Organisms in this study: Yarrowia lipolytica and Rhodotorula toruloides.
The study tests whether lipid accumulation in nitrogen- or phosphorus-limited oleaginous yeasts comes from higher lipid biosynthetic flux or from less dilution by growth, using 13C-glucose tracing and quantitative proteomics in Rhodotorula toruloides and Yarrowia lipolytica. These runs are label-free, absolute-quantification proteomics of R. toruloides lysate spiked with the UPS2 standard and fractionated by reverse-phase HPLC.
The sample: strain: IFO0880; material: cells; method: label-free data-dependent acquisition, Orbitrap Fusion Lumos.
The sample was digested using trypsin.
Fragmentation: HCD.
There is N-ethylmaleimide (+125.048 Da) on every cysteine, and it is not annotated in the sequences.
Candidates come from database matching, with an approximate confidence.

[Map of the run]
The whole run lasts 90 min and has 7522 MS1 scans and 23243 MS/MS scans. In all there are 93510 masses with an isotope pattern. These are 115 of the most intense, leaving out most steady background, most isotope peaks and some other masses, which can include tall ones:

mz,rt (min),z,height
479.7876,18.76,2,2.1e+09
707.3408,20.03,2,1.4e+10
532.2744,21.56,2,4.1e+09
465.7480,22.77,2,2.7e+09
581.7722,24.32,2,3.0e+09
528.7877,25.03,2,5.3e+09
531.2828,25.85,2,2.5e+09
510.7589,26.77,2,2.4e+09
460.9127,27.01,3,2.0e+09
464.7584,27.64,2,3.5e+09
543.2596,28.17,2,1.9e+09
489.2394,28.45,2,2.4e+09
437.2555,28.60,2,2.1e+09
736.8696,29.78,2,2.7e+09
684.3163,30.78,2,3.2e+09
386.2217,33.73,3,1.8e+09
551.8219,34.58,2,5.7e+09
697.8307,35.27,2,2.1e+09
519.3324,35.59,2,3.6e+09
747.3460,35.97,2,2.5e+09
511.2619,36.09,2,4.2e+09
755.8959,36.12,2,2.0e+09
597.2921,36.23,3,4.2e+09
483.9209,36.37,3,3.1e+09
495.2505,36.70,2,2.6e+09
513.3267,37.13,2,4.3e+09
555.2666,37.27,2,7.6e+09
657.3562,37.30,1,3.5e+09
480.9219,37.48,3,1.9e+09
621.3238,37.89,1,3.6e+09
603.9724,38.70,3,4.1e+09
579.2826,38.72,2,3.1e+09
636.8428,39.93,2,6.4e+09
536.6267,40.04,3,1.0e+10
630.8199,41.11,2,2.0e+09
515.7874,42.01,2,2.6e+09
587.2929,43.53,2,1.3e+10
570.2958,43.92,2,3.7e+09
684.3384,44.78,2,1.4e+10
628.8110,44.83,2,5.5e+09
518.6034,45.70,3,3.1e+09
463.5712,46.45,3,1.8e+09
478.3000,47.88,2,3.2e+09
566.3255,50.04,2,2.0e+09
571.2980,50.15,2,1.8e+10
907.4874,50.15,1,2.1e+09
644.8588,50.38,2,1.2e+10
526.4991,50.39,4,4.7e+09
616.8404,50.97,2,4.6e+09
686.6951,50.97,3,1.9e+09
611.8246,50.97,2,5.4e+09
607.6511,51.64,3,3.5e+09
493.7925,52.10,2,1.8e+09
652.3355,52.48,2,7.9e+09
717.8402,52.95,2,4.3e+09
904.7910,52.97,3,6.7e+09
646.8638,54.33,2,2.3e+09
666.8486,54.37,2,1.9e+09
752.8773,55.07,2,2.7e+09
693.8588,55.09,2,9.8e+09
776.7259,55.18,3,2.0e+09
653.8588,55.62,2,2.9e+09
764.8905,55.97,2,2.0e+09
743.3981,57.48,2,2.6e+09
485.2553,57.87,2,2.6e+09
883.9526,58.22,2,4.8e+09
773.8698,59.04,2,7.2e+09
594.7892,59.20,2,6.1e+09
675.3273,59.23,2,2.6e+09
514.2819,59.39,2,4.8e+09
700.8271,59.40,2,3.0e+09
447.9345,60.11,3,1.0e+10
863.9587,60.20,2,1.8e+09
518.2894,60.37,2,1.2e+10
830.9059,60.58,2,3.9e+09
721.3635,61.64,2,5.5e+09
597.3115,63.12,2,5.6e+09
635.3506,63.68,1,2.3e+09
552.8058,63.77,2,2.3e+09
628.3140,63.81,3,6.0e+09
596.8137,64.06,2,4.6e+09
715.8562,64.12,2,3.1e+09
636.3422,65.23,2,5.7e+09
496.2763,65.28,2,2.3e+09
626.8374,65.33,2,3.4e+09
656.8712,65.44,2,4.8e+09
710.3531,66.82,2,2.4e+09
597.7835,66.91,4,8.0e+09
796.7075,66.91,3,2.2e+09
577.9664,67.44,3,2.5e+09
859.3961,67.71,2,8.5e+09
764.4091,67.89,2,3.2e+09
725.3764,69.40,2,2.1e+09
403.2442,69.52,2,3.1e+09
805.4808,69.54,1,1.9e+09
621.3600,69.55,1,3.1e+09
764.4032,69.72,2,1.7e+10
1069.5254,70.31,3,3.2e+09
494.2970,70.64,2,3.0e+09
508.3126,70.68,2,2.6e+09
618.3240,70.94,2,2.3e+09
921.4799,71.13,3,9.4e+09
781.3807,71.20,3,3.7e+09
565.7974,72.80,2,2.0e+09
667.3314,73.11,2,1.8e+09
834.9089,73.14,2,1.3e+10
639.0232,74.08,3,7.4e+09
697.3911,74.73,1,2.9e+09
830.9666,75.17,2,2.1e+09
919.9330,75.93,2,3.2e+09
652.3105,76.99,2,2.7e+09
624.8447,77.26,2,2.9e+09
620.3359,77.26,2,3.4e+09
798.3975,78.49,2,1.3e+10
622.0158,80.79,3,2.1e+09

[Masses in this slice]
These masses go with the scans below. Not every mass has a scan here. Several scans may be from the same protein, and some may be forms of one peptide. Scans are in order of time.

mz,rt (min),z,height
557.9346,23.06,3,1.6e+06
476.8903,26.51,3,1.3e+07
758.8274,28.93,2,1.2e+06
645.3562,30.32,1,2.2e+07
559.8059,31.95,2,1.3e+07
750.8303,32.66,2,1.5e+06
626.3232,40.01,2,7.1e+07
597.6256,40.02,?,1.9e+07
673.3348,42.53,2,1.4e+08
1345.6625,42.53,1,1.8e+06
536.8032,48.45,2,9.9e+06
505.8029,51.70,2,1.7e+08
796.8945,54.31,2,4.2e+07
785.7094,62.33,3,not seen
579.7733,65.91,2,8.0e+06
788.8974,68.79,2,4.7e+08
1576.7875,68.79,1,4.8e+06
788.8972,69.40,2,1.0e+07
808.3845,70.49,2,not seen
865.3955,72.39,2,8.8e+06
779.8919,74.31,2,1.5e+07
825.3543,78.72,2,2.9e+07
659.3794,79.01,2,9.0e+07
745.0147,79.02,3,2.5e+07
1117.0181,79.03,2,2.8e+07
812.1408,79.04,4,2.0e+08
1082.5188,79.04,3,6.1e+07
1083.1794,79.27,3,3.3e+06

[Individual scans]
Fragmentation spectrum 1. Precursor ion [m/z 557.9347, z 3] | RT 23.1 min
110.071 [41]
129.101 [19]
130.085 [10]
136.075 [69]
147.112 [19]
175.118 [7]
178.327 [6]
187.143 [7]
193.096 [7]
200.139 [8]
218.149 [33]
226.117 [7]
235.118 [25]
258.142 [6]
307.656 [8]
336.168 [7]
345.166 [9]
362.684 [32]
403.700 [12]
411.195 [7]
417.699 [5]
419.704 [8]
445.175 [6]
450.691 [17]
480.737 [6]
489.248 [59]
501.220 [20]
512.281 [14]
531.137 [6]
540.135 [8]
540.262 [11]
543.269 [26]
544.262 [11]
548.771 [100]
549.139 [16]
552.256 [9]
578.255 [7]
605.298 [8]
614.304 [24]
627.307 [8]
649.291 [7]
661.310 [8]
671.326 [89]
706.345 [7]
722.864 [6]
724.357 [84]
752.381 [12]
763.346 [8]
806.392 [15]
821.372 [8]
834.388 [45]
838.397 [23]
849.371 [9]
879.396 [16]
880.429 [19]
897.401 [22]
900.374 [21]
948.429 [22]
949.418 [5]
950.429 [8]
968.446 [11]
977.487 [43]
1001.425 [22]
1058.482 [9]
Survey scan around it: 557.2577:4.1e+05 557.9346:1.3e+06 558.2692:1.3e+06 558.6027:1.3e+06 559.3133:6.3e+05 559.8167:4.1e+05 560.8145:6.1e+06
Identified fragments:
147.11	y1 +K
512.28	y4 +HVE
627.31	y5 +D
724.36	y6 +P
362.68	y6(2+)
838.40	y7 +N
419.70	y7(2+)
1058.48	y9 +GY
543.27	b5
614.30	b6 +A
307.66	b6(2+)
671.33	b7 +G
336.17	b7(2+)
834.39	b8 +Y
417.70	b8(2+)
948.43	b9 +N
649.29	b12(2+) +PDH
763.35	b14(2+) +VE
129.10	y1-H2O
130.09	y1-NH3
258.14	y2-H2O
706.35	y6-H2O
821.37	y7-NH3
411.20	y7-NH3(2+)
806.39	a8
552.26	precursor-NH3(3+)
578.26	internal PDHVE
110.07	Imm-H
136.08	Imm-Y
Best candidate: SRPMAAGYNPDHVEK, probability 0.99
Protein: Valine--tRNA ligase, mitochondrial (AAT19DRAFT_16528, A0A2T0A3L0)

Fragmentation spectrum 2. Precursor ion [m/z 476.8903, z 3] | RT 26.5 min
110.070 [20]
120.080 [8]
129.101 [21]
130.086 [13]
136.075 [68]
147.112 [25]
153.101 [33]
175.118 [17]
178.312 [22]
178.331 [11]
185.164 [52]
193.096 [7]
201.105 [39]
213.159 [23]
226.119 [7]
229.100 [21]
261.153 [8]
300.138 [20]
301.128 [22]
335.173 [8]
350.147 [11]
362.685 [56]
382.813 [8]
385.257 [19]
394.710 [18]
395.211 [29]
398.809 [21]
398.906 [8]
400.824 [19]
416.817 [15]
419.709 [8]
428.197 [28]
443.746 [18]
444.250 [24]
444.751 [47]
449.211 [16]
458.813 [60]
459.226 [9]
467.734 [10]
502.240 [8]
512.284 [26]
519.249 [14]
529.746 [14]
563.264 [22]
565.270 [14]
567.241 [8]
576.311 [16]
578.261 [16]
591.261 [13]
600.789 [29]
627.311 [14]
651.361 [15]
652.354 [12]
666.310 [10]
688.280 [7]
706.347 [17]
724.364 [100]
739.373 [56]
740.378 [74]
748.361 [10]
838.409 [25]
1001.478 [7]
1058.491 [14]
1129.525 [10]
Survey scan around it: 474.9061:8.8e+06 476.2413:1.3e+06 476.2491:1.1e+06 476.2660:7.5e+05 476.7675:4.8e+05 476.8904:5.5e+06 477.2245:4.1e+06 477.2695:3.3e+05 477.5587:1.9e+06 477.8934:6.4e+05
Compared with scan 1, this peptide measures about 243.13 Da lighter. Shared peaks include that scan's y1, y4, y5, y6, y6(2+), y7, y7(2+) and y9. Shifted by that mass: that scan's b5 to 300.14 (b3 here), b7 to 428.20 (b5 here), b8 to 591.26 (b6 here).
Identified fragments:
147.11	y1 +K
512.28	y4 +HVE
627.31	y5 +D
724.36	y6 +P
362.69	y6(2+)
838.41	y7 +N
419.71	y7(2+)
1001.48	y8 +Y
1058.49	y9 +G
529.75	y9(2+)
1129.53	y10 +A
565.27	y10(2+)
600.79	y11(2+) +A
666.31	y12(2+) +M
229.10	b2 +PM
300.14	b3 +A
428.20	b5 +AG
591.26	b6 +Y
129.10	y1-H2O
130.09	y1-NH3
706.35	y6-H2O
688.28	b7-NH3
201.11	a2
563.26	a6
350.15	internal PDH
578.26	internal PDHVE
110.07	Imm-H
136.08	Imm-Y
Best candidate: PMAAGYNPDHVEK, probability 0.99
Protein: Valine--tRNA ligase, mitochondrial (AAT19DRAFT_16528, A0A2T0A3L0)

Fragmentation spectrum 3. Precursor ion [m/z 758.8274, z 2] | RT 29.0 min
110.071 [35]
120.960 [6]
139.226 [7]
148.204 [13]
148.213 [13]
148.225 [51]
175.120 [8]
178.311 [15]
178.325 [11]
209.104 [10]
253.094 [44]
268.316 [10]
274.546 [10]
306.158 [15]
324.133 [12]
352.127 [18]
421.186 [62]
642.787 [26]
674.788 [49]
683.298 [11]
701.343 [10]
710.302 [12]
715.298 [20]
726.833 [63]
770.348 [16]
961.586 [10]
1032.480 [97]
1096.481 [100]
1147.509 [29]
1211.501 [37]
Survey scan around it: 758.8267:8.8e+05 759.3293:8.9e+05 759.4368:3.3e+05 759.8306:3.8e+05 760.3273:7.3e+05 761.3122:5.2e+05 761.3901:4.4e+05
Identified fragments:
175.12	y1 +R
770.35	y6
1096.48	y9 +PND
1211.50	y10 +D
674.79	y11(2+) +H
710.30	y12(2+) +A
306.16	b3 +PAH
421.19	b4 +D
1032.48	y9-CH4SO
1147.51	y10-CH4SO
642.79	y11-CH4SO(2+)
726.83	precursor-CH4SO(2+)
209.10	internal AH
253.09	internal HD
324.13	internal AHD
110.07	Imm-H
Best candidate: PAHDPNDYEVGM[+15.9949]R, probability 0.99
Protein: Valine--tRNA ligase, mitochondrial (AAT19DRAFT_16528, A0A2T0A3L0)

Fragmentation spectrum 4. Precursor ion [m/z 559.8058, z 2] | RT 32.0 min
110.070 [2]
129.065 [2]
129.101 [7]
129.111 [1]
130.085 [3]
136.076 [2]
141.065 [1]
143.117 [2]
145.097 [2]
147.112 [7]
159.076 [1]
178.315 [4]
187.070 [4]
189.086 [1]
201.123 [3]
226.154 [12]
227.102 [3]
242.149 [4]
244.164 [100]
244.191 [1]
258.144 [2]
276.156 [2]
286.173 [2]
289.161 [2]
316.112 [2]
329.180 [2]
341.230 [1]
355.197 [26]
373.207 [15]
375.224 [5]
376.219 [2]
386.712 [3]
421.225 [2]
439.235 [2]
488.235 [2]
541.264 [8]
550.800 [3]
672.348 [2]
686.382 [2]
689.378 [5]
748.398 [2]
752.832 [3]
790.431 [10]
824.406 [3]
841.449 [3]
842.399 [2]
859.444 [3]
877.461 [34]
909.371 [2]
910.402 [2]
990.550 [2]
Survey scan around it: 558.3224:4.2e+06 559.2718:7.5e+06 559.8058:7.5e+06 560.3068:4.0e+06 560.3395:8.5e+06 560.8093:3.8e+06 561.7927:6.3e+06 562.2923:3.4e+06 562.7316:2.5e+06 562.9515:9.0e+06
Identified fragments:
147.11	y1 +K
276.16	y2 +E
375.22	y3 +V
689.38	y6 +QSV
790.43	y7 +T
877.46	y8 +S
439.24	y8(2+)
990.55	y9 +I
129.07	b2 +AG
242.15	b3 +I
329.18	b4 +S
129.10	y1-H2O
130.09	y1-NH3
258.14	y2-H2O
672.35	y6-NH3
386.71	y7-H2O(2+)
859.44	y8-H2O
541.26	b6-NH3
550.80	precursor-H2O(2+)
286.17	internal SVV
Best candidate: AGISTQSVVEK, probability 0.99
Protein: Valine--tRNA ligase, mitochondrial (AAT19DRAFT_16528, A0A2T0A3L0)

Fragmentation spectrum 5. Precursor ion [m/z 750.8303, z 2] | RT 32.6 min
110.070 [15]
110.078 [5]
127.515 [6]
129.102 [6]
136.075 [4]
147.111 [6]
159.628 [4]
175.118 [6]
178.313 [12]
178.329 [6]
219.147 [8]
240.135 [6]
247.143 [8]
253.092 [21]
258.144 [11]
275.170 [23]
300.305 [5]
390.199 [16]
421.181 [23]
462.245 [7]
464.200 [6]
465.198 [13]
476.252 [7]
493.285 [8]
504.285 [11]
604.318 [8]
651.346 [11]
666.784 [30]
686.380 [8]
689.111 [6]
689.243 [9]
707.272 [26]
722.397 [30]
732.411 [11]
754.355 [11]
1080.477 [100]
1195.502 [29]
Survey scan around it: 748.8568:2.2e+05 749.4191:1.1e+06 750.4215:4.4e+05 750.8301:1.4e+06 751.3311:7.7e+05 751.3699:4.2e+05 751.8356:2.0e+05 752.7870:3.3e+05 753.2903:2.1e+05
Compared with scan 3, this peptide measures about 15.99 Da lighter. Shared peaks include scan 3's b4 and y1. Moved by the same mass, divided by the ion's charge: that scan's y6 to 754.36, y9 to 1080.48, y11(2+) to 666.78.
Identified fragments:
175.12	y1 +R
462.25	y4 +VGM
754.36	y6 +YE
1080.48	y9 +PND
666.78	y11(2+) +HD
421.18	b4
1195.50	b11
253.09	internal HD
110.07	Imm-H
136.08	Imm-Y
Best candidate: PAHDPNDYEVGMR, probability 0.99
Protein: Valine--tRNA ligase, mitochondrial (AAT19DRAFT_16528, A0A2T0A3L0)

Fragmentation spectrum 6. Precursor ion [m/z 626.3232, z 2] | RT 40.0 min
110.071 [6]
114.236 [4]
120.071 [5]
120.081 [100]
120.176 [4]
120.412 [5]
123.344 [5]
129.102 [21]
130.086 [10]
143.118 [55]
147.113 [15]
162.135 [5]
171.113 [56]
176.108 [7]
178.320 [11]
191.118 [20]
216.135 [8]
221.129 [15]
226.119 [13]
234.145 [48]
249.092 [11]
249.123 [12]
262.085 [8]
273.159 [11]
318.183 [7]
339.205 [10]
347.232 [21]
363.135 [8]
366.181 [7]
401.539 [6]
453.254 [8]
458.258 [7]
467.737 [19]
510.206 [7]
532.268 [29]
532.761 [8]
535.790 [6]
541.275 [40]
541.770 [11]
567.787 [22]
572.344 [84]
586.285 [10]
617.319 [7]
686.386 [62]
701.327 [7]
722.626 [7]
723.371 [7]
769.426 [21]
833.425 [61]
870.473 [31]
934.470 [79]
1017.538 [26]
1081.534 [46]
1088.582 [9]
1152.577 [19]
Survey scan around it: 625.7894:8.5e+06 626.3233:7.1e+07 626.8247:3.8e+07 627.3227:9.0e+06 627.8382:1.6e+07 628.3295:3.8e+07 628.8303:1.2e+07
Identified fragments:
147.11	y1 +K
234.15	y2 +S
347.23	y3 +L
572.34	y5 +PQ
686.39	y6 +N
833.43	y7 +M[+15.9949]
934.47	y8 +T
467.74	y8(2+)
1081.53	y9 +F
541.28	y9(2+)
1152.58	y10 +A
171.11	b2 +VA
318.18	b3 +F
129.10	y1-H2O
130.09	y1-NH3
216.14	y2-H2O
458.26	y4-NH3
769.43	y7-CH4SO
870.47	y8-CH4SO
1017.54	y9-CH4SO
532.27	y9-H2O(2+)
532.76	y9-NH3(2+)
1088.58	y10-CH4SO
567.79	y10-H2O(2+)
143.12	a2
617.32	precursor-H2O(2+)
221.13	internal FT-CO
226.12	internal PQ
249.09	internal TM[+15.9949]
249.12	internal FT
262.09	internal M[+15.9949]N
339.21	internal PQL
363.14	internal TM[+15.9949]N
510.21	internal FTM[+15.9949]N
120.08	Imm-F
Best candidate: VAFTM[+15.9949]NPQLSK, probability 0.99
Protein: Valine--tRNA ligase, mitochondrial (AAT19DRAFT_16528, A0A2T0A3L0)

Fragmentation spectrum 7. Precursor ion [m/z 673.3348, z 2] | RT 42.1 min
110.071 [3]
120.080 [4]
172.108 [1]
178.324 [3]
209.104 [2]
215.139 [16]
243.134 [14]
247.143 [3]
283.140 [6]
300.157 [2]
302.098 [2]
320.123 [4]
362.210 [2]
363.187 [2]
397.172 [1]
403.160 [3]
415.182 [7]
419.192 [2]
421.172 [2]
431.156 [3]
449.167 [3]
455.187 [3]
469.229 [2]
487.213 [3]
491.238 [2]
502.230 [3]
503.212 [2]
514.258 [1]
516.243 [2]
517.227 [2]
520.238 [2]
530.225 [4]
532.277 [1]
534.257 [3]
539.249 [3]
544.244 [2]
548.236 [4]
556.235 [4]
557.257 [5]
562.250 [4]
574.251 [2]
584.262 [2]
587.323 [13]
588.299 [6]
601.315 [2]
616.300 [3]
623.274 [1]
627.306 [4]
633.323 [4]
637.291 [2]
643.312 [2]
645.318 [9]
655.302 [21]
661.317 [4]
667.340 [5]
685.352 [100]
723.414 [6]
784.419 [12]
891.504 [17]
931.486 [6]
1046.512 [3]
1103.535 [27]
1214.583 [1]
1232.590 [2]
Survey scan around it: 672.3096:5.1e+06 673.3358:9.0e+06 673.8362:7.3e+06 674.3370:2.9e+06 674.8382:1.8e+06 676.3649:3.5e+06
Identified fragments:
363.19	y3 +SEK
588.30	y5 +PQ
685.35	y6 +P
784.42	y7 +V
931.49	y8 +F
1046.51	y9 +D
1103.54	y10 +G
243.13	b2 +LE
300.16	b3 +G
415.18	b4 +D
562.25	b5 +F
661.32	b6 +V
667.34	y6-H2O
397.17	b4-H2O
544.24	b5-H2O
643.31	b6-H2O
215.14	a2
534.26	a5
633.32	a6
247.14	internal FV
302.10	internal EGD
320.12	internal GDF
419.19	internal GDFV
449.17	internal EGDF
539.25	internal PPQSE
120.08	Imm-F
Best candidate: LEGDFVPPQSEK, probability 0.99
Protein: Valine--tRNA ligase, mitochondrial (AAT19DRAFT_16528, A0A2T0A3L0)

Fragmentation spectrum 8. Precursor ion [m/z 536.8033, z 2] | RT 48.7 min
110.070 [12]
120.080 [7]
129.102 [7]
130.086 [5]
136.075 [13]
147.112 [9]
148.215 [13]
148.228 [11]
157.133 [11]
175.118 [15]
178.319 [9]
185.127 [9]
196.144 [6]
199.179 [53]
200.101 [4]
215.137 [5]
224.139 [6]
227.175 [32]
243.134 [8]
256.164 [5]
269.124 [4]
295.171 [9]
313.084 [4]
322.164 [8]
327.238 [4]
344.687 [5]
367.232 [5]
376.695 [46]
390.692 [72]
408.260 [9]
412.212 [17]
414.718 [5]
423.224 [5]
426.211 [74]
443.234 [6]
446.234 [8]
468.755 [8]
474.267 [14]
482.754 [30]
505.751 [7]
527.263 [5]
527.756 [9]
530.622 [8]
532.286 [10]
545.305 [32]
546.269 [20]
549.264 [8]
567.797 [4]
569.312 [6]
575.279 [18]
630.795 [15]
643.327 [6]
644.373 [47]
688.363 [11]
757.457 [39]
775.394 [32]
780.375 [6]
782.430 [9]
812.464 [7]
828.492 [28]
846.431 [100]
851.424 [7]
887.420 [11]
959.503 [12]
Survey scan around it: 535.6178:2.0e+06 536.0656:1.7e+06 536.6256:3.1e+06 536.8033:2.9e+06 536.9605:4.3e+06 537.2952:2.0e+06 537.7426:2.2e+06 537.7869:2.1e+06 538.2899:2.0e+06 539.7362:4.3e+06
Identified fragments:
175.12	y1 +R
446.23	y4 +AAE
575.28	y5 +E
688.36	y6 +L
344.69	y6(2+)
775.39	y7 +S
846.43	y8 +A
959.50	y9 +L
227.18	b2 +LL
414.72	y8-H2O(2+)
367.23	b4-H2O
199.18	a2
Best candidate: LLASLEAAER, probability 0.98
Protein: ER-Golgi trafficking TRAPP I complex 85 kDa subunit-domain containing protein (AAT19DRAFT_12343, A0A2T0AG07)

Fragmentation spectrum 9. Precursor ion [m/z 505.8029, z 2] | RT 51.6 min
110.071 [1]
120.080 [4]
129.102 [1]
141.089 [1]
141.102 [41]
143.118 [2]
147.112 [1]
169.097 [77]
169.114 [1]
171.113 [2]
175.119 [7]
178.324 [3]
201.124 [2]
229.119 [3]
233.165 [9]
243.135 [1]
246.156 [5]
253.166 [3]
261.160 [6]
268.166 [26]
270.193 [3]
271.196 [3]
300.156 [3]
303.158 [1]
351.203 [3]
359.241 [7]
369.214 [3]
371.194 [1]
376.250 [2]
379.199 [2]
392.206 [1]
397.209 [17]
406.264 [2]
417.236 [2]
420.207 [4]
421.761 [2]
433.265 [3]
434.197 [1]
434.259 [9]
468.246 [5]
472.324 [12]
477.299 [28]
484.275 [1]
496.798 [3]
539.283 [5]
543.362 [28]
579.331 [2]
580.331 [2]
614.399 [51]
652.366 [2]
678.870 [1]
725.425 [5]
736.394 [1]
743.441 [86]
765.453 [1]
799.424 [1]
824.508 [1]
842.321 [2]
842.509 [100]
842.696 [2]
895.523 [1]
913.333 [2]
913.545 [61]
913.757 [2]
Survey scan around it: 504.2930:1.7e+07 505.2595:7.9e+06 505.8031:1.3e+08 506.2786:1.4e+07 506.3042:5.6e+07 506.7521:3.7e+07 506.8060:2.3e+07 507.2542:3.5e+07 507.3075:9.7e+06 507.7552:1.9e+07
Identified fragments:
175.12	y1 +R
246.16	y2 +A
359.24	y3 +L
472.32	y4 +L
543.36	y5 +A
614.40	y6 +A
743.44	y7 +E
842.51	y8 +V
421.76	y8(2+)
913.55	y9 +A
169.10	b2 +PA
268.17	b3 +V
397.21	b4 +E
468.25	b5 +A
539.28	b6 +A
652.37	b7 +L
765.45	b8 +L
725.43	y7-H2O
379.20	b4-H2O
141.10	a2
369.21	a4
496.80	precursor-H2O(2+)
143.12	internal AV-CO
171.11	internal AV
201.12	internal VE-CO
229.12	internal VE
300.16	internal AVE
371.19	internal AVEA
Best candidate: PAVEAALLAR, probability 0.99
Protein: Chorismate mutase (AAT19DRAFT_9704, A0A2T0A0R8)

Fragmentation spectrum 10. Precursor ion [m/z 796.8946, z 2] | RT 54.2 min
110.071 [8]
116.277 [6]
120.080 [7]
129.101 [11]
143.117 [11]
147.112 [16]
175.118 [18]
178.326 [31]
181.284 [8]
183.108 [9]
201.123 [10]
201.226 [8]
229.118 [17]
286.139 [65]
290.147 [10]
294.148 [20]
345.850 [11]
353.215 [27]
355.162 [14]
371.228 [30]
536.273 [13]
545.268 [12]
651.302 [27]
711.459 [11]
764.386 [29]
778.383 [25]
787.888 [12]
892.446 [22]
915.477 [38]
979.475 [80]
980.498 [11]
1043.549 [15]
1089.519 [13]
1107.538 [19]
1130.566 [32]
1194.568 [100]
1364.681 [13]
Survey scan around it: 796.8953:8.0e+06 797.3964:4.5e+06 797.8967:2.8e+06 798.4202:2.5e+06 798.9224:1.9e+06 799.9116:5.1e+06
Identified fragments:
147.11	y1 +K
294.15	y2 +M[+15.9949]
536.27	y4 +EL
651.30	y5 +D
764.39	y6 +I
892.45	y7 +Q
979.48	y8 +S
1107.54	y9 +Q
1194.57	y10 +S
1364.68	y12 +GL
229.12	b2 +LD
286.14	b3 +G
129.10	y1-H2O
915.48	y8-CH4SO
1089.52	y9-H2O
545.27	y9-H2O(2+)
1130.57	y10-CH4SO
201.12	a2
787.89	precursor-H2O(2+)
Best candidate: LDGLSQSQIDELM[+15.9949]K, probability 0.99
Protein: Chorismate mutase (AAT19DRAFT_9704, A0A2T0A0R8)

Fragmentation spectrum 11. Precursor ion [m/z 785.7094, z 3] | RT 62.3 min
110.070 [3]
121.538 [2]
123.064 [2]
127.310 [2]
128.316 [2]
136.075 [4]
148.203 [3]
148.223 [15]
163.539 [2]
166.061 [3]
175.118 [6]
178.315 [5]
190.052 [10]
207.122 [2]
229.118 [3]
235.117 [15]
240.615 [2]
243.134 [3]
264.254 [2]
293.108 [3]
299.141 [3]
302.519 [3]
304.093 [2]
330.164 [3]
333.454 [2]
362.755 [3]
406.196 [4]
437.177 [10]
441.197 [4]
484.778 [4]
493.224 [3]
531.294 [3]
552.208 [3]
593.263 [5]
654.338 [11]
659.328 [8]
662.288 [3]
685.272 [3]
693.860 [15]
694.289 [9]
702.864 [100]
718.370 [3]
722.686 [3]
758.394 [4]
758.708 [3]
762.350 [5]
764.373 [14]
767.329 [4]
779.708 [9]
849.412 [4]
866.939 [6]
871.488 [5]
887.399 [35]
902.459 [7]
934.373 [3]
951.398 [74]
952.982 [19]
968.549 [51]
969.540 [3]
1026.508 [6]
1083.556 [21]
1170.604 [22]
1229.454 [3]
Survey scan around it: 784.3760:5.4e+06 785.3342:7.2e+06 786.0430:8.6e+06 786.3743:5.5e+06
Identified fragments:
175.12	y1 +R
531.29	y4 +ENI
871.49	y7 +LNL
968.55	y8 +P
484.78	y8(2+)
1170.60	y10 +SD
654.34	y11(2+) +H
702.86	y12(2+) +P
866.94	y15(2+) +GRD
902.46	y16(2+) +A
952.98	y17(2+) +T
1026.51	y18(2+) +F
1083.56	y19(2+) +N
190.05	b1 +[+42.0106]-M[+15.9949]
304.09	b2 +N
552.21	b4 +FT
951.40	b8
593.26	b10(2+) +PH
694.29	b12(2+) +SD
693.86	y12-H2O(2+)
887.40	b8-CH4SO
934.37	b8-NH3
685.27	b12-H2O(2+)
764.37	precursor-CH4SO(3+)
779.71	precursor-H2O(3+)
207.12	internal PH-CO
235.12	internal PH
243.13	internal LE
437.18	internal DPHS
110.07	Imm-H
Best candidate: [+42.0106]-M[+15.9949]NFTAGRDPHSDPLNLENIR, probability 0.99
Protein: Chorismate mutase (AAT19DRAFT_9704, A0A2T0A0R8)

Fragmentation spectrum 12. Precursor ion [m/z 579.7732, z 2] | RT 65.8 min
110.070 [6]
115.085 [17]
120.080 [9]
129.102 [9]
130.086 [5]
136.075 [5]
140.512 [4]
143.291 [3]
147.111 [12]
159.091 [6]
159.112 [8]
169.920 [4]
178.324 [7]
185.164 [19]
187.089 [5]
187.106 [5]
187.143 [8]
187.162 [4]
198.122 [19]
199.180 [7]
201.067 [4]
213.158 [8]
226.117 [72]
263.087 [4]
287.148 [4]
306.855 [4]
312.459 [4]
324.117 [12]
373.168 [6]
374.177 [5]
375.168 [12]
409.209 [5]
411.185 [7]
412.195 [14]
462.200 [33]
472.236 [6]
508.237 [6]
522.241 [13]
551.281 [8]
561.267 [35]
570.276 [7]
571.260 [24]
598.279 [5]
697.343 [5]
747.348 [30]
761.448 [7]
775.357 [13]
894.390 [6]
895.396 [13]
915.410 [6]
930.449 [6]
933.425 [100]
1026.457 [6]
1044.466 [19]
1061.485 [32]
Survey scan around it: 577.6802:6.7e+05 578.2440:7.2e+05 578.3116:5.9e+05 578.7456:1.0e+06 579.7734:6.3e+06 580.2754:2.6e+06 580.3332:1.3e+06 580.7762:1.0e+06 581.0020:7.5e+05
Identified fragments:
147.11	y1 +K
375.17	y2 +C
462.20	y3 +S
561.27	y4 +V
747.35	y5 +W
374.18	y5(2+)
933.43	y6 +W
1061.49	y7 +Q
226.12	b2 +PQ
412.20	b3 +W
598.28	b4 +W
697.34	b5 +V
129.10	y1-H2O
130.09	y1-NH3
915.41	y6-H2O
1044.47	y7-NH3
522.24	y7-H2O(2+)
198.12	a2
570.28	a4
571.26	precursor-NH3(2+)
159.11	internal VS-CO
187.11	internal VS
373.17	internal WW
472.24	internal WWV
159.09	Imm-W
Best candidate: PQWWVSCK, probability 0.99
Protein: Valine--tRNA ligase, mitochondrial (AAT19DRAFT_16528, A0A2T0A3L0)

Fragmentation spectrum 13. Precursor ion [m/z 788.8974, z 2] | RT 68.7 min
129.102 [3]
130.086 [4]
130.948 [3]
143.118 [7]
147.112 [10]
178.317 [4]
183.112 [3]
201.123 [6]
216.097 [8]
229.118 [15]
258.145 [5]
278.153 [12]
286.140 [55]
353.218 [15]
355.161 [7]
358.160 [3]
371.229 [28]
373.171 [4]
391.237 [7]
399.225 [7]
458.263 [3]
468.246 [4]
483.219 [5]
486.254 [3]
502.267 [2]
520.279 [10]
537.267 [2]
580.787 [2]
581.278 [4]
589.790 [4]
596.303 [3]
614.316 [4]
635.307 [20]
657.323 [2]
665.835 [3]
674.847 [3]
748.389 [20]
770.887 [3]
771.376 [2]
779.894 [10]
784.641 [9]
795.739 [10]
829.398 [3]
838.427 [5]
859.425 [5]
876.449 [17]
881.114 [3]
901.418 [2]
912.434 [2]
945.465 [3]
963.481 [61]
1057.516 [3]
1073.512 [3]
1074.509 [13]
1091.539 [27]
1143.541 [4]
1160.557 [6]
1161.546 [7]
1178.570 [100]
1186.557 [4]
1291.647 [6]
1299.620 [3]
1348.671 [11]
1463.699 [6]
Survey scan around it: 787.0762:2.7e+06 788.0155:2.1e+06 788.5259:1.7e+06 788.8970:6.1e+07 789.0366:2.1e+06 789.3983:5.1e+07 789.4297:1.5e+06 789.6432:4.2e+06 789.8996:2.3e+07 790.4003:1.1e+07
Relative to scan 10, this peptide measures about 15.99 Da lighter. The peaks in common include that scan's b2, b3 and y1. Moved by the same mass: scan 10's y2 to 278.15, y4 to 520.28, y5 to 635.31, y6 to 748.39, y7 to 876.45.
Identified fragments:
147.11	y1 +K
278.15	y2 +M
391.24	y3 +L
520.28	y4 +E
635.31	y5 +D
748.39	y6 +I
876.45	y7 +Q
963.48	y8 +S
1091.54	y9 +Q
1178.57	y10 +S
589.79	y10(2+)
1291.65	y11 +L
1348.67	y12 +G
674.85	y12(2+)
1463.70	y13 +D
229.12	b2 +LD
286.14	b3 +G
399.23	b4 +L
486.25	b5 +S
614.32	b6 +Q
829.40	b8 +SQ
1057.52	b10 +ID
1186.56	b11 +E
129.10	y1-H2O
130.09	y1-NH3
502.27	y4-H2O
859.43	y7-NH3
945.47	y8-H2O
1074.51	y9-NH3
537.27	y9-H2O(2+)
1160.56	y10-H2O
1161.55	y10-NH3
580.79	y10-H2O(2+)
581.28	y10-NH3(2+)
665.84	y12-H2O(2+)
468.25	b5-H2O
596.30	b6-H2O
201.12	a2
258.15	a3
371.23	a4
458.26	a5
779.89	precursor-H2O(2+)
216.10	internal SQ
358.16	internal IDE
373.17	internal DGLS
Best candidate: LDGLSQSQIDELMK, probability 0.99
Protein: Chorismate mutase (AAT19DRAFT_9704, A0A2T0A0R8)

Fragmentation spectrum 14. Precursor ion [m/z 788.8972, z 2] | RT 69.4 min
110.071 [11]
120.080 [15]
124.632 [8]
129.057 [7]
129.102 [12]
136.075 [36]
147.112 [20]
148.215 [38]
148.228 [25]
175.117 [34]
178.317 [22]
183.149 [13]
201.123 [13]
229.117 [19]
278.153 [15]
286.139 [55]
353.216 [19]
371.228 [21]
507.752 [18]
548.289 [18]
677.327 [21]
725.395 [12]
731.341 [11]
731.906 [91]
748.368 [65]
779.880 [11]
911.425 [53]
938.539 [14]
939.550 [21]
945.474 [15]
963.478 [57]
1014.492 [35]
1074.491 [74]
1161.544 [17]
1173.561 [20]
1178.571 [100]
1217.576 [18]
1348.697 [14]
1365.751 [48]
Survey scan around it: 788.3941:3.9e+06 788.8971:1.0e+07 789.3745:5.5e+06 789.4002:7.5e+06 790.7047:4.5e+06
The same precursor as scan 13. The peaks in common include scan 13's b2, b3, y1, y2, y8 and y10.
Identified fragments:
147.11	y1 +K
278.15	y2 +M
963.48	y8
1178.57	y10 +SQ
229.12	b2 +LD
286.14	b3 +G
129.10	y1-H2O
945.47	y8-H2O
1161.54	y10-NH3
201.12	a2
779.88	precursor-H2O(2+)
Best candidate: LDGLSQSQIDELMK, probability 0.90
Protein: Chorismate mutase (AAT19DRAFT_9704, A0A2T0A0R8)

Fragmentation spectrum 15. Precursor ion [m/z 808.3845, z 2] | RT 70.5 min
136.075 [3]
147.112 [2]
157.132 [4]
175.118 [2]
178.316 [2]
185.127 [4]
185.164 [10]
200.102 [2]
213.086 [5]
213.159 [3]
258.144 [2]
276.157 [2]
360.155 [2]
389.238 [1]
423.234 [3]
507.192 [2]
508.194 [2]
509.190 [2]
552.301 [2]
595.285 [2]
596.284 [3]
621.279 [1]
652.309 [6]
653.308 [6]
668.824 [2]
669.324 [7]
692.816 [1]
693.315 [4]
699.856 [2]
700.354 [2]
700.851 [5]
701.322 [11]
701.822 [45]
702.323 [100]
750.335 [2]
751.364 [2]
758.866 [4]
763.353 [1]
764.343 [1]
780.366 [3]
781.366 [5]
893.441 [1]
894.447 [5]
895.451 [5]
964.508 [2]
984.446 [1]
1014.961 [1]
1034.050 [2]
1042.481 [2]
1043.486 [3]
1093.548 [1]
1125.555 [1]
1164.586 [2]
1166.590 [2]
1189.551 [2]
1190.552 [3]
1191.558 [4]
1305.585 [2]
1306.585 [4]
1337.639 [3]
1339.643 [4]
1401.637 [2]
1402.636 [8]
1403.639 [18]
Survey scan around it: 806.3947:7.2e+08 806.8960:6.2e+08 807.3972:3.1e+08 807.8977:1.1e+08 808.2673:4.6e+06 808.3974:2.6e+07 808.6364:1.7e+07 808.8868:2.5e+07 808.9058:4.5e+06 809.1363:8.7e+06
Identified fragments: -
Best candidate: no reliable match

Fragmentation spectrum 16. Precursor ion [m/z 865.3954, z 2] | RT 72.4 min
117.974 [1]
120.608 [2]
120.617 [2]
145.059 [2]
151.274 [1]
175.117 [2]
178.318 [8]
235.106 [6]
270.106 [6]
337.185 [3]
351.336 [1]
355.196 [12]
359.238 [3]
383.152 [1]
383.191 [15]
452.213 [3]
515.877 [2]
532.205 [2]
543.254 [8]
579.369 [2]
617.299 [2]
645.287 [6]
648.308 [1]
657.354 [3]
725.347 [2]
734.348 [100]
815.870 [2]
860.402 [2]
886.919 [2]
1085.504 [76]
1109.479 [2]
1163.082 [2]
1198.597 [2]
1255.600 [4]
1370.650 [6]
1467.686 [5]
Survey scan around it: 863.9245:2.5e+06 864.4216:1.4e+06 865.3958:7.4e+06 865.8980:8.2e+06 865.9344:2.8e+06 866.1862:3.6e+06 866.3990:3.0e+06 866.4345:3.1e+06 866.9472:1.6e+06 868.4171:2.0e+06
Identified fragments:
175.12	y1 +R
359.24	y3 +AL
860.40	y7
1085.50	y9 +PQ
543.25	y9(2+)
1198.60	y10 +I
1255.60	y11 +G
1370.65	y12 +N[+0.9840]
1467.69	y13 +P
734.35	y13(2+)
532.21	b5
645.29	b6 +I
725.35	y13-H2O(2+)
235.11	a2
270.11	internal PN[+0.9840]G
383.19	internal PN[+0.9840]GI
Best candidate: DFPN[+0.9840]GIPQCGTDALR, probability 0.98
Protein: Valine--tRNA ligase, mitochondrial (AAT19DRAFT_16528, A0A2T0A3L0)

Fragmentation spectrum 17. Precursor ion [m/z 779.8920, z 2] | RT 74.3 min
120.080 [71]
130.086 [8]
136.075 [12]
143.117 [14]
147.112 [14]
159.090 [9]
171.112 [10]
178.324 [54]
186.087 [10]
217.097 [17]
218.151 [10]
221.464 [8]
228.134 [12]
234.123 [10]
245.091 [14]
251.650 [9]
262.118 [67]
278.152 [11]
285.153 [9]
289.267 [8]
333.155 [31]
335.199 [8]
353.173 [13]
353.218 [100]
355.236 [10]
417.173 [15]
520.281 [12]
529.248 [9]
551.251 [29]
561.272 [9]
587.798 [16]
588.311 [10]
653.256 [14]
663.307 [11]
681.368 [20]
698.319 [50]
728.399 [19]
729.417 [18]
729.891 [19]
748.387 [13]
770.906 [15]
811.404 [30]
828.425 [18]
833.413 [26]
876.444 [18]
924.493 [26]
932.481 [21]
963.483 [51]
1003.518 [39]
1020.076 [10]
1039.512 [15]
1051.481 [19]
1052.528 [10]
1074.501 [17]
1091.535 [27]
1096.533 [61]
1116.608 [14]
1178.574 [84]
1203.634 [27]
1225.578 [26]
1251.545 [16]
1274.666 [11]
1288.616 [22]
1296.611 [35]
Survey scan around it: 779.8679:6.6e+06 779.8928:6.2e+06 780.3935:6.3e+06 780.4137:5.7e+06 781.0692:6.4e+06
Relative to scan 14, this peptide measures about 18.01 Da lighter. Shared peaks include scan 14's y1, y2, y8 and y10.
Identified fragments:
147.11	y1 +K
278.15	y2 +M
520.28	y4 +EL
748.39	y6 +ID
876.44	y7 +Q
963.48	y8 +S
1091.54	y9 +Q
1178.57	y10 +S
811.40	b8
924.49	b9 +I
1039.51	b10 +D
130.09	y1-NH3
1074.50	y9-NH3
Best candidate: LD[-18.0106]GLSQSQIDELMK, probability 0.85
Protein: Chorismate mutase (AAT19DRAFT_9704, A0A2T0A0R8)

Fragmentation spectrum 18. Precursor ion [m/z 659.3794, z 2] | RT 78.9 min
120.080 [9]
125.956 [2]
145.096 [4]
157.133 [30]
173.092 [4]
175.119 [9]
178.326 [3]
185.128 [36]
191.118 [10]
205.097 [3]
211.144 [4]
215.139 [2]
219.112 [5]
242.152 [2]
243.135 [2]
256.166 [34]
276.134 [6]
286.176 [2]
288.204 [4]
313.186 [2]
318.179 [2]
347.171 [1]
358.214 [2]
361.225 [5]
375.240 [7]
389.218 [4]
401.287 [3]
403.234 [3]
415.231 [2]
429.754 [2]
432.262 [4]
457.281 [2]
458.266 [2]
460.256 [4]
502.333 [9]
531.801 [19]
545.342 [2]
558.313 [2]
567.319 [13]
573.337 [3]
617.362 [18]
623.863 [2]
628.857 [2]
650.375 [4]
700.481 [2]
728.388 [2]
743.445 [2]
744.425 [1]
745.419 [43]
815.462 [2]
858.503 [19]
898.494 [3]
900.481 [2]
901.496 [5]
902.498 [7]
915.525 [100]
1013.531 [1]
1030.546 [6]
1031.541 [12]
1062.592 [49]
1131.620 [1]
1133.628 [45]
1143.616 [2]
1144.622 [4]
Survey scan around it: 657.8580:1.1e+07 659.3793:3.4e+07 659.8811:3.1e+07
Identified fragments:
175.12	y1 +R
288.20	y2 +I
401.29	y3 +L
502.33	y4 +T
617.36	y5 +D
745.42	y6 +Q
858.50	y7 +L
429.75	y7(2+)
915.53	y8 +G
458.27	y8(2+)
1062.59	y9 +F
531.80	y9(2+)
1133.63	y10 +A
567.32	y10(2+)
623.86	y11(2+) +L
185.13	b2 +AL
256.17	b3 +A
403.23	b4 +F
460.26	b5 +G
573.34	b6 +L
1030.55	b10
728.39	y6-NH3
898.49	y8-NH3
558.31	y10-H2O(2+)
1013.53	b10-NH3
157.13	a2
375.24	a4
432.26	a5
545.34	a6
650.38	precursor-H2O(2+)
191.12	internal AF-CO
205.10	internal FG
215.14	internal TL
219.11	internal AF
276.13	internal AFG
318.18	internal FGL
389.22	internal LAFG
120.08	Imm-F
Best candidate: ALAFGLQDTLIR, probability 0.99
Protein: Valine--tRNA ligase, mitochondrial (AAT19DRAFT_16528, A0A2T0A3L0)

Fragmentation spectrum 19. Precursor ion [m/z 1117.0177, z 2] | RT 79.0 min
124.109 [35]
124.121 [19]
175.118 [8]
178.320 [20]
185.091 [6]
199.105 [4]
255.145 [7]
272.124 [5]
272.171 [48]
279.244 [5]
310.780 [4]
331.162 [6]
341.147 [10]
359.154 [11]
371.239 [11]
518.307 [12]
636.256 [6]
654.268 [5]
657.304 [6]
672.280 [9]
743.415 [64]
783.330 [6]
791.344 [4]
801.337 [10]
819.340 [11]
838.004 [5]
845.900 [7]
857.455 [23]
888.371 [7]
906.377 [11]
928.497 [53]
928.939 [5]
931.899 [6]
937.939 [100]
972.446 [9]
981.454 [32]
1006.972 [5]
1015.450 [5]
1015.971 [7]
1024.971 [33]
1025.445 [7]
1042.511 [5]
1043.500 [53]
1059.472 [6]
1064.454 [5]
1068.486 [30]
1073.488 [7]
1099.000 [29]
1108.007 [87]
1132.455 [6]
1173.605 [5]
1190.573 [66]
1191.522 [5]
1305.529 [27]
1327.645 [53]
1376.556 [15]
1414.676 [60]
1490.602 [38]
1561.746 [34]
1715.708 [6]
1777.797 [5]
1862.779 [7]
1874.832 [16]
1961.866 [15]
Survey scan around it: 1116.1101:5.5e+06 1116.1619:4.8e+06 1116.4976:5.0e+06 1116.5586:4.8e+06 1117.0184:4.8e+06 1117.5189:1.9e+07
Identified fragments:
175.12	y1 +R
272.17	y2 +P
371.24	y3 +V
518.31	y4 +F
743.42	y6 +PQ
857.46	y7 +N
928.50	y8 +A
1190.57	y10 +FD
1327.65	y11 +H
1414.68	y12 +S
1561.75	y13 +F
845.90	y14(2+) +E
1777.80	y15 +S
937.94	y16(2+) +P
981.45	y17(2+) +S
1024.97	y18(2+) +S
1068.49	y19(2+) +S
185.09	b2 +PS
272.12	b3 +S
359.15	b4 +S
672.28	b7 +PSE
819.34	b8 +F
906.38	b9 +S
1305.53	b12 +HFD
1376.56	b13 +A
1490.60	b14 +N
1715.71	b16 +PQ
1862.78	b17 +F
931.90	b17(2+)
1961.87	b18 +V
255.15	y2-NH3
928.94	y16-H2O(2+)
972.45	y17-H2O(2+)
1015.97	y18-H2O(2+)
1059.47	y19-H2O(2+)
341.15	b4-H2O
654.27	b7-H2O
801.34	b8-H2O
888.37	b9-H2O
1108.01	precursor-H2O(2+)
Best candidate: PSSSPSEFSHFDANPQFVPR, probability 0.99
Protein: Valine--tRNA ligase, mitochondrial (AAT19DRAFT_16528, A0A2T0A3L0)

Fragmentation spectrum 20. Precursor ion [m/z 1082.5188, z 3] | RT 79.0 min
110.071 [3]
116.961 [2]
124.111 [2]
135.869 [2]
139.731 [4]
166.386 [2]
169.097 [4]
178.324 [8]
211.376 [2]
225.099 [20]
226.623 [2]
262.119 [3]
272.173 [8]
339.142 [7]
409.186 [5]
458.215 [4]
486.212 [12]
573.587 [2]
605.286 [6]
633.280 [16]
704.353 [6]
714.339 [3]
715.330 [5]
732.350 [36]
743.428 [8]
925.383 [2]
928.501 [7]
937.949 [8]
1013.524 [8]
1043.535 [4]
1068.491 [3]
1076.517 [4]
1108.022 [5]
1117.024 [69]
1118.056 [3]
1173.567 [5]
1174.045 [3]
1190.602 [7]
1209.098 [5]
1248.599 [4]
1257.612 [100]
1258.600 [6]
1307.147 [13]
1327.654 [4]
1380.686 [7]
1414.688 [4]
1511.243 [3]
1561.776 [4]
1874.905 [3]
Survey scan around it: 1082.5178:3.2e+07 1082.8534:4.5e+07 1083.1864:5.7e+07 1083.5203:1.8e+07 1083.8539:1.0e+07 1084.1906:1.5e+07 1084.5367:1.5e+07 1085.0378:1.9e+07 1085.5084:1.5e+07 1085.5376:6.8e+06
Compared with scan 19, this peptide measures about 1012.51 Da heavier. The two peak together, so the shorter may have broken off the longer in the ion source. The peaks in common include scan 19's y2, y6, y8, y11, y12, y13, y16(2+) and y19(2+).
Identified fragments:
272.17	y2 +PR
743.43	y6
928.50	y8 +AN
1043.54	y9 +D
1190.60	y10 +F
1327.65	y11 +H
1414.69	y12 +S
1561.78	y13 +F
1874.91	y16 +PSE
937.95	y16(2+)
1068.49	y19(2+) +SSS
1117.02	y20(2+) +P
1173.57	y21(2+) +I
1209.10	y22(2+) +A
1257.61	y23(2+) +P
1307.15	y24(2+) +V
1380.69	y25(2+) +F
1511.24	y27(2+) +NF
225.10	b2 +SH
339.14	b3 +N
486.21	b4 +F
633.28	b5 +F
732.35	b6 +V
1013.52	b9 +PAI
1108.02	y20-H2O(2+)
1248.60	y23-H2O(2+)
714.34	b6-H2O
715.33	b6-NH3
458.22	a4
605.29	a5
704.35	a6
1076.52	precursor-H2O(3+)
169.10	internal PA
262.12	internal NF
409.19	internal NFF
110.07	Imm-H
Best candidate: SHNFFVPAIPSSSPSEFSHFDANPQFVPR, probability 0.99
Protein: Valine--tRNA ligase, mitochondrial (AAT19DRAFT_16528, A0A2T0A3L0)

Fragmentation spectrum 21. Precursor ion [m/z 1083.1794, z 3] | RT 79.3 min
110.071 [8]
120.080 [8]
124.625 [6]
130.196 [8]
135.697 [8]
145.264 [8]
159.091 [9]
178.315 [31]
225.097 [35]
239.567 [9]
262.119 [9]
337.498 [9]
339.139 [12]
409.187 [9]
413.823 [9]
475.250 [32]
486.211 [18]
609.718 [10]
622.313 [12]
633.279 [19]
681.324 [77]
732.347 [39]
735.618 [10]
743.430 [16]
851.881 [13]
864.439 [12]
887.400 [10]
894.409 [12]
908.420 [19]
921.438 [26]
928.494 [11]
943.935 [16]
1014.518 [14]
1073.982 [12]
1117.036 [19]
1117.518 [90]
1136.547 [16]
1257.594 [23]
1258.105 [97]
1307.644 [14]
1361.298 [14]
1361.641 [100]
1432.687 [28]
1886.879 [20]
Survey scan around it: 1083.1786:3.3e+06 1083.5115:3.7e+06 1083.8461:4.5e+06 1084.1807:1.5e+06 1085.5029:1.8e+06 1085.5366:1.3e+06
Identified fragments:
743.43	y6
1117.52	y20(2+)
1258.11	y23(2+) +PAI
1307.64	y24(2+) +V
225.10	b2 +SH
339.14	b3 +N
486.21	b4 +F
633.28	b5 +F
732.35	b6 +V
409.19	internal NFF
110.07	Imm-H
120.08	Imm-F
Best candidate: SHNFFVPAIPSSSPSEFSHFDAN[+0.9840]PQFVPR picked at isotope +1, probability 0.90
Protein: Valine--tRNA ligase, mitochondrial (AAT19DRAFT_16528, A0A2T0A3L0)

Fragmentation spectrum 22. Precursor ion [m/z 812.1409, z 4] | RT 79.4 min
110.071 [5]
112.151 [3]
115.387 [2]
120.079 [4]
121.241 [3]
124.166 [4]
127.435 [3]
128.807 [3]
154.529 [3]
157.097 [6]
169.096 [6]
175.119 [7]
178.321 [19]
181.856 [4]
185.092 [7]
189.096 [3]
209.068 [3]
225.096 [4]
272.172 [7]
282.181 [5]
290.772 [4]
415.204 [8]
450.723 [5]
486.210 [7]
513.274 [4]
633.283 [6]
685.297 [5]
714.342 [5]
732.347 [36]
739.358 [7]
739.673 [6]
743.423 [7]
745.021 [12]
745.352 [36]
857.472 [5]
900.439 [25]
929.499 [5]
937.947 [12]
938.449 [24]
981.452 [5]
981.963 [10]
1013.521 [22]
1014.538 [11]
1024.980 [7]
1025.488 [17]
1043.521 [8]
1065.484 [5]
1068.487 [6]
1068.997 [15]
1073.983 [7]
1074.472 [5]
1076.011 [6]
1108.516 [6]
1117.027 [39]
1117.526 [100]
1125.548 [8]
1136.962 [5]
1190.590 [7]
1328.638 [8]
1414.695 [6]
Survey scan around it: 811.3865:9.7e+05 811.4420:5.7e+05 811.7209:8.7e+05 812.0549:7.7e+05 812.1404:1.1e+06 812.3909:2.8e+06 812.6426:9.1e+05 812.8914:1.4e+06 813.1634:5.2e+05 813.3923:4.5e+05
The same neutral mass as scan 20, in a different charge state and at about the same time. Shared peaks include scan 20's y2, y6, y9, y10, y12, y16(2+), y19(2+) and y20(2+).
Identified fragments:
175.12	y1 +R
272.17	y2 +P
743.42	y6
857.47	y7 +N
1043.52	y9 +DA
1190.59	y10 +F
1414.70	y12 +SH
937.95	y16(2+)
981.45	y17(2+) +S
1024.98	y18(2+) +S
1068.49	y19(2+) +S
1117.03	y20(2+) +P
745.02	y20(3+)
225.10	b2 +SH
486.21	b4 +NF
633.28	b5 +F
732.35	b6 +V
415.20	b7(2+) +P
900.44	b8 +A
450.72	b8(2+)
1013.52	b9 +I
1108.52	y20-NH3(2+)
714.34	b6-H2O
157.10	internal PS-CO
169.10	internal PA
185.09	internal PS
282.18	internal PAI
685.30	internal PSEFSH
110.07	Imm-H
120.08	Imm-F
938.45	y16(2+)+i
981.96	y17(2+)+i
1069.00	y19(2+)+i
1117.53	y20(2+)+i
Best candidate: SHNFFVPAIPSSSPSEFSHFDANPQFVPR, probability 0.99
Protein: Valine--tRNA ligase, mitochondrial (AAT19DRAFT_16528, A0A2T0A3L0)

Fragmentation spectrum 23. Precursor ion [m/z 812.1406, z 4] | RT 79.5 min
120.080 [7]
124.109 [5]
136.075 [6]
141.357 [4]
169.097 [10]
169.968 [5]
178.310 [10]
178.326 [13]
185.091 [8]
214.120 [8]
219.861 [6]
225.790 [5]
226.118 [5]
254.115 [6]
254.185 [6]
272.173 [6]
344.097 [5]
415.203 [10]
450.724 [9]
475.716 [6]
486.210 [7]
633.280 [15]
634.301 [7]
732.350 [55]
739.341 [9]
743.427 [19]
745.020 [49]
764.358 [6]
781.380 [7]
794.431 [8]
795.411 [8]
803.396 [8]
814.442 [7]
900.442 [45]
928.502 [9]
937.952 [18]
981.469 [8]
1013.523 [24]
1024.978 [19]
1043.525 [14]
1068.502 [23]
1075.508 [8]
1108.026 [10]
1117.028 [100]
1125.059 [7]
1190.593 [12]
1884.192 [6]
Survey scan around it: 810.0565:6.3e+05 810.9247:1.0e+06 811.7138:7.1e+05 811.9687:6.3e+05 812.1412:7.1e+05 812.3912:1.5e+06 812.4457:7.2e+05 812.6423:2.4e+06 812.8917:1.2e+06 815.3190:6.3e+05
The same precursor as scan 22 and at about the same time. Recurring here: that scan's y9, y10, y16(2+), y17(2+), y18(2+), y19(2+), y20(2+) and y20(3+).
Identified fragments:
272.17	y2 +PR
743.43	y6
928.50	y8 +AN
1043.53	y9 +D
1190.59	y10 +F
781.38	y13(2+) +FSH
937.95	y16(2+) +PSE
981.47	y17(2+) +S
1024.98	y18(2+) +S
1068.50	y19(2+) +S
1117.03	y20(2+) +P
745.02	y20(3+)
486.21	b4
633.28	b5 +F
732.35	b6 +V
415.20	b7(2+) +P
900.44	b8 +A
450.72	b8(2+)
1013.52	b9 +I
1108.03	y20-H2O(2+)
634.30	b12-NH3(2+)
169.10	internal PA
185.09	internal PS
226.12	internal PQ
120.08	Imm-F
Best candidate: SHNFFVPAIPSSSPSEFSHFDANPQFVPR, probability 0.99
Protein: Valine--tRNA ligase, mitochondrial (AAT19DRAFT_16528, A0A2T0A3L0)

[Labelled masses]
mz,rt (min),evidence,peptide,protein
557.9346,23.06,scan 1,SRPMAAGYNPDHVEK,"Valine--tRNA ligase, mitochondrial (A0A2T0A3L0)"
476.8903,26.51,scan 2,PMAAGYNPDHVEK,"Valine--tRNA ligase, mitochondrial (A0A2T0A3L0)"
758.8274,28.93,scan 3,PAHDPNDYEVGM[+15.9949]R,"Valine--tRNA ligase, mitochondrial (A0A2T0A3L0)"
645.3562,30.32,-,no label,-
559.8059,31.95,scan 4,AGISTQSVVEK,"Valine--tRNA ligase, mitochondrial (A0A2T0A3L0)"
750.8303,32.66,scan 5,PAHDPNDYEVGMR,"Valine--tRNA ligase, mitochondrial (A0A2T0A3L0)"
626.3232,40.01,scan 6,VAFTM[+15.9949]NPQLSK,"Valine--tRNA ligase, mitochondrial (A0A2T0A3L0)"
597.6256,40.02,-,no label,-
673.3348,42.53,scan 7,LEGDFVPPQSEK,"Valine--tRNA ligase, mitochondrial (A0A2T0A3L0)"
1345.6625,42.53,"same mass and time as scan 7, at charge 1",LEGDFVPPQSEK,"Valine--tRNA ligase, mitochondrial (A0A2T0A3L0)"
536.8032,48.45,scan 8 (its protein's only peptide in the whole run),LLASLEAAER,ER-Golgi trafficking TRAPP I complex 85 kDa subunit-domain containing protein (A0A2T0AG07) (rests on one peptide)
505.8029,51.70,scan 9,PAVEAALLAR,Chorismate mutase (A0A2T0A0R8)
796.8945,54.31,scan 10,LDGLSQSQIDELM[+15.9949]K,Chorismate mutase (A0A2T0A0R8)
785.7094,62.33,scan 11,[+42.0106]-M[+15.9949]NFTAGRDPHSDPLNLENIR,Chorismate mutase (A0A2T0A0R8)
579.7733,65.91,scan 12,PQWWVSCK,"Valine--tRNA ligase, mitochondrial (A0A2T0A3L0)"
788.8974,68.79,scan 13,LDGLSQSQIDELMK,Chorismate mutase (A0A2T0A0R8)
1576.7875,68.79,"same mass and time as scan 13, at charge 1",LDGLSQSQIDELMK,Chorismate mutase (A0A2T0A0R8)
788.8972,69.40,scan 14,LDGLSQSQIDELMK,Chorismate mutase (A0A2T0A0R8)
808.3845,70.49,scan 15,no label,-
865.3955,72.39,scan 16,DFPN[+0.9840]GIPQCGTDALR,"Valine--tRNA ligase, mitochondrial (A0A2T0A3L0)"
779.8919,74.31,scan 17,LD[-18.0106]GLSQSQIDELMK,Chorismate mutase (A0A2T0A0R8)
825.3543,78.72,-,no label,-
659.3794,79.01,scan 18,ALAFGLQDTLIR,"Valine--tRNA ligase, mitochondrial (A0A2T0A3L0)"
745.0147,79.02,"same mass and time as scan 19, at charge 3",PSSSPSEFSHFDANPQFVPR,"Valine--tRNA ligase, mitochondrial (A0A2T0A3L0)"
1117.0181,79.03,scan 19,PSSSPSEFSHFDANPQFVPR,"Valine--tRNA ligase, mitochondrial (A0A2T0A3L0)"
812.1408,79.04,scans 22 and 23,SHNFFVPAIPSSSPSEFSHFDANPQFVPR,"Valine--tRNA ligase, mitochondrial (A0A2T0A3L0)"
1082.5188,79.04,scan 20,SHNFFVPAIPSSSPSEFSHFDANPQFVPR,"Valine--tRNA ligase, mitochondrial (A0A2T0A3L0)"
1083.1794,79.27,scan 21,SHNFFVPAIPSSSPSEFSHFDAN[+0.9840]PQFVPR picked at isotope +1,"Valine--tRNA ligase, mitochondrial (A0A2T0A3L0)"

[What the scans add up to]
- Scans 1, 2, 3, 4, 5, 6, 7, 12, 16, 18, 19, 20, 21, 22 and 23: 11 peptides of Valine--tRNA ligase, mitochondrial (AAT19DRAFT_16528, A0A2T0A3L0). These scans cover residues 136-150, 158-186, 221-232, 250-260, 309-319, 461-473, 544-551, 772-786 and 827-838 of its 1129 residues.
- Scans 9, 10, 11, 13, 14 and 17: 3 peptides of Chorismate mutase (AAT19DRAFT_9704, A0A2T0A0R8). These scans cover residues 1-20, 207-216 and 271-284 of its 286 residues.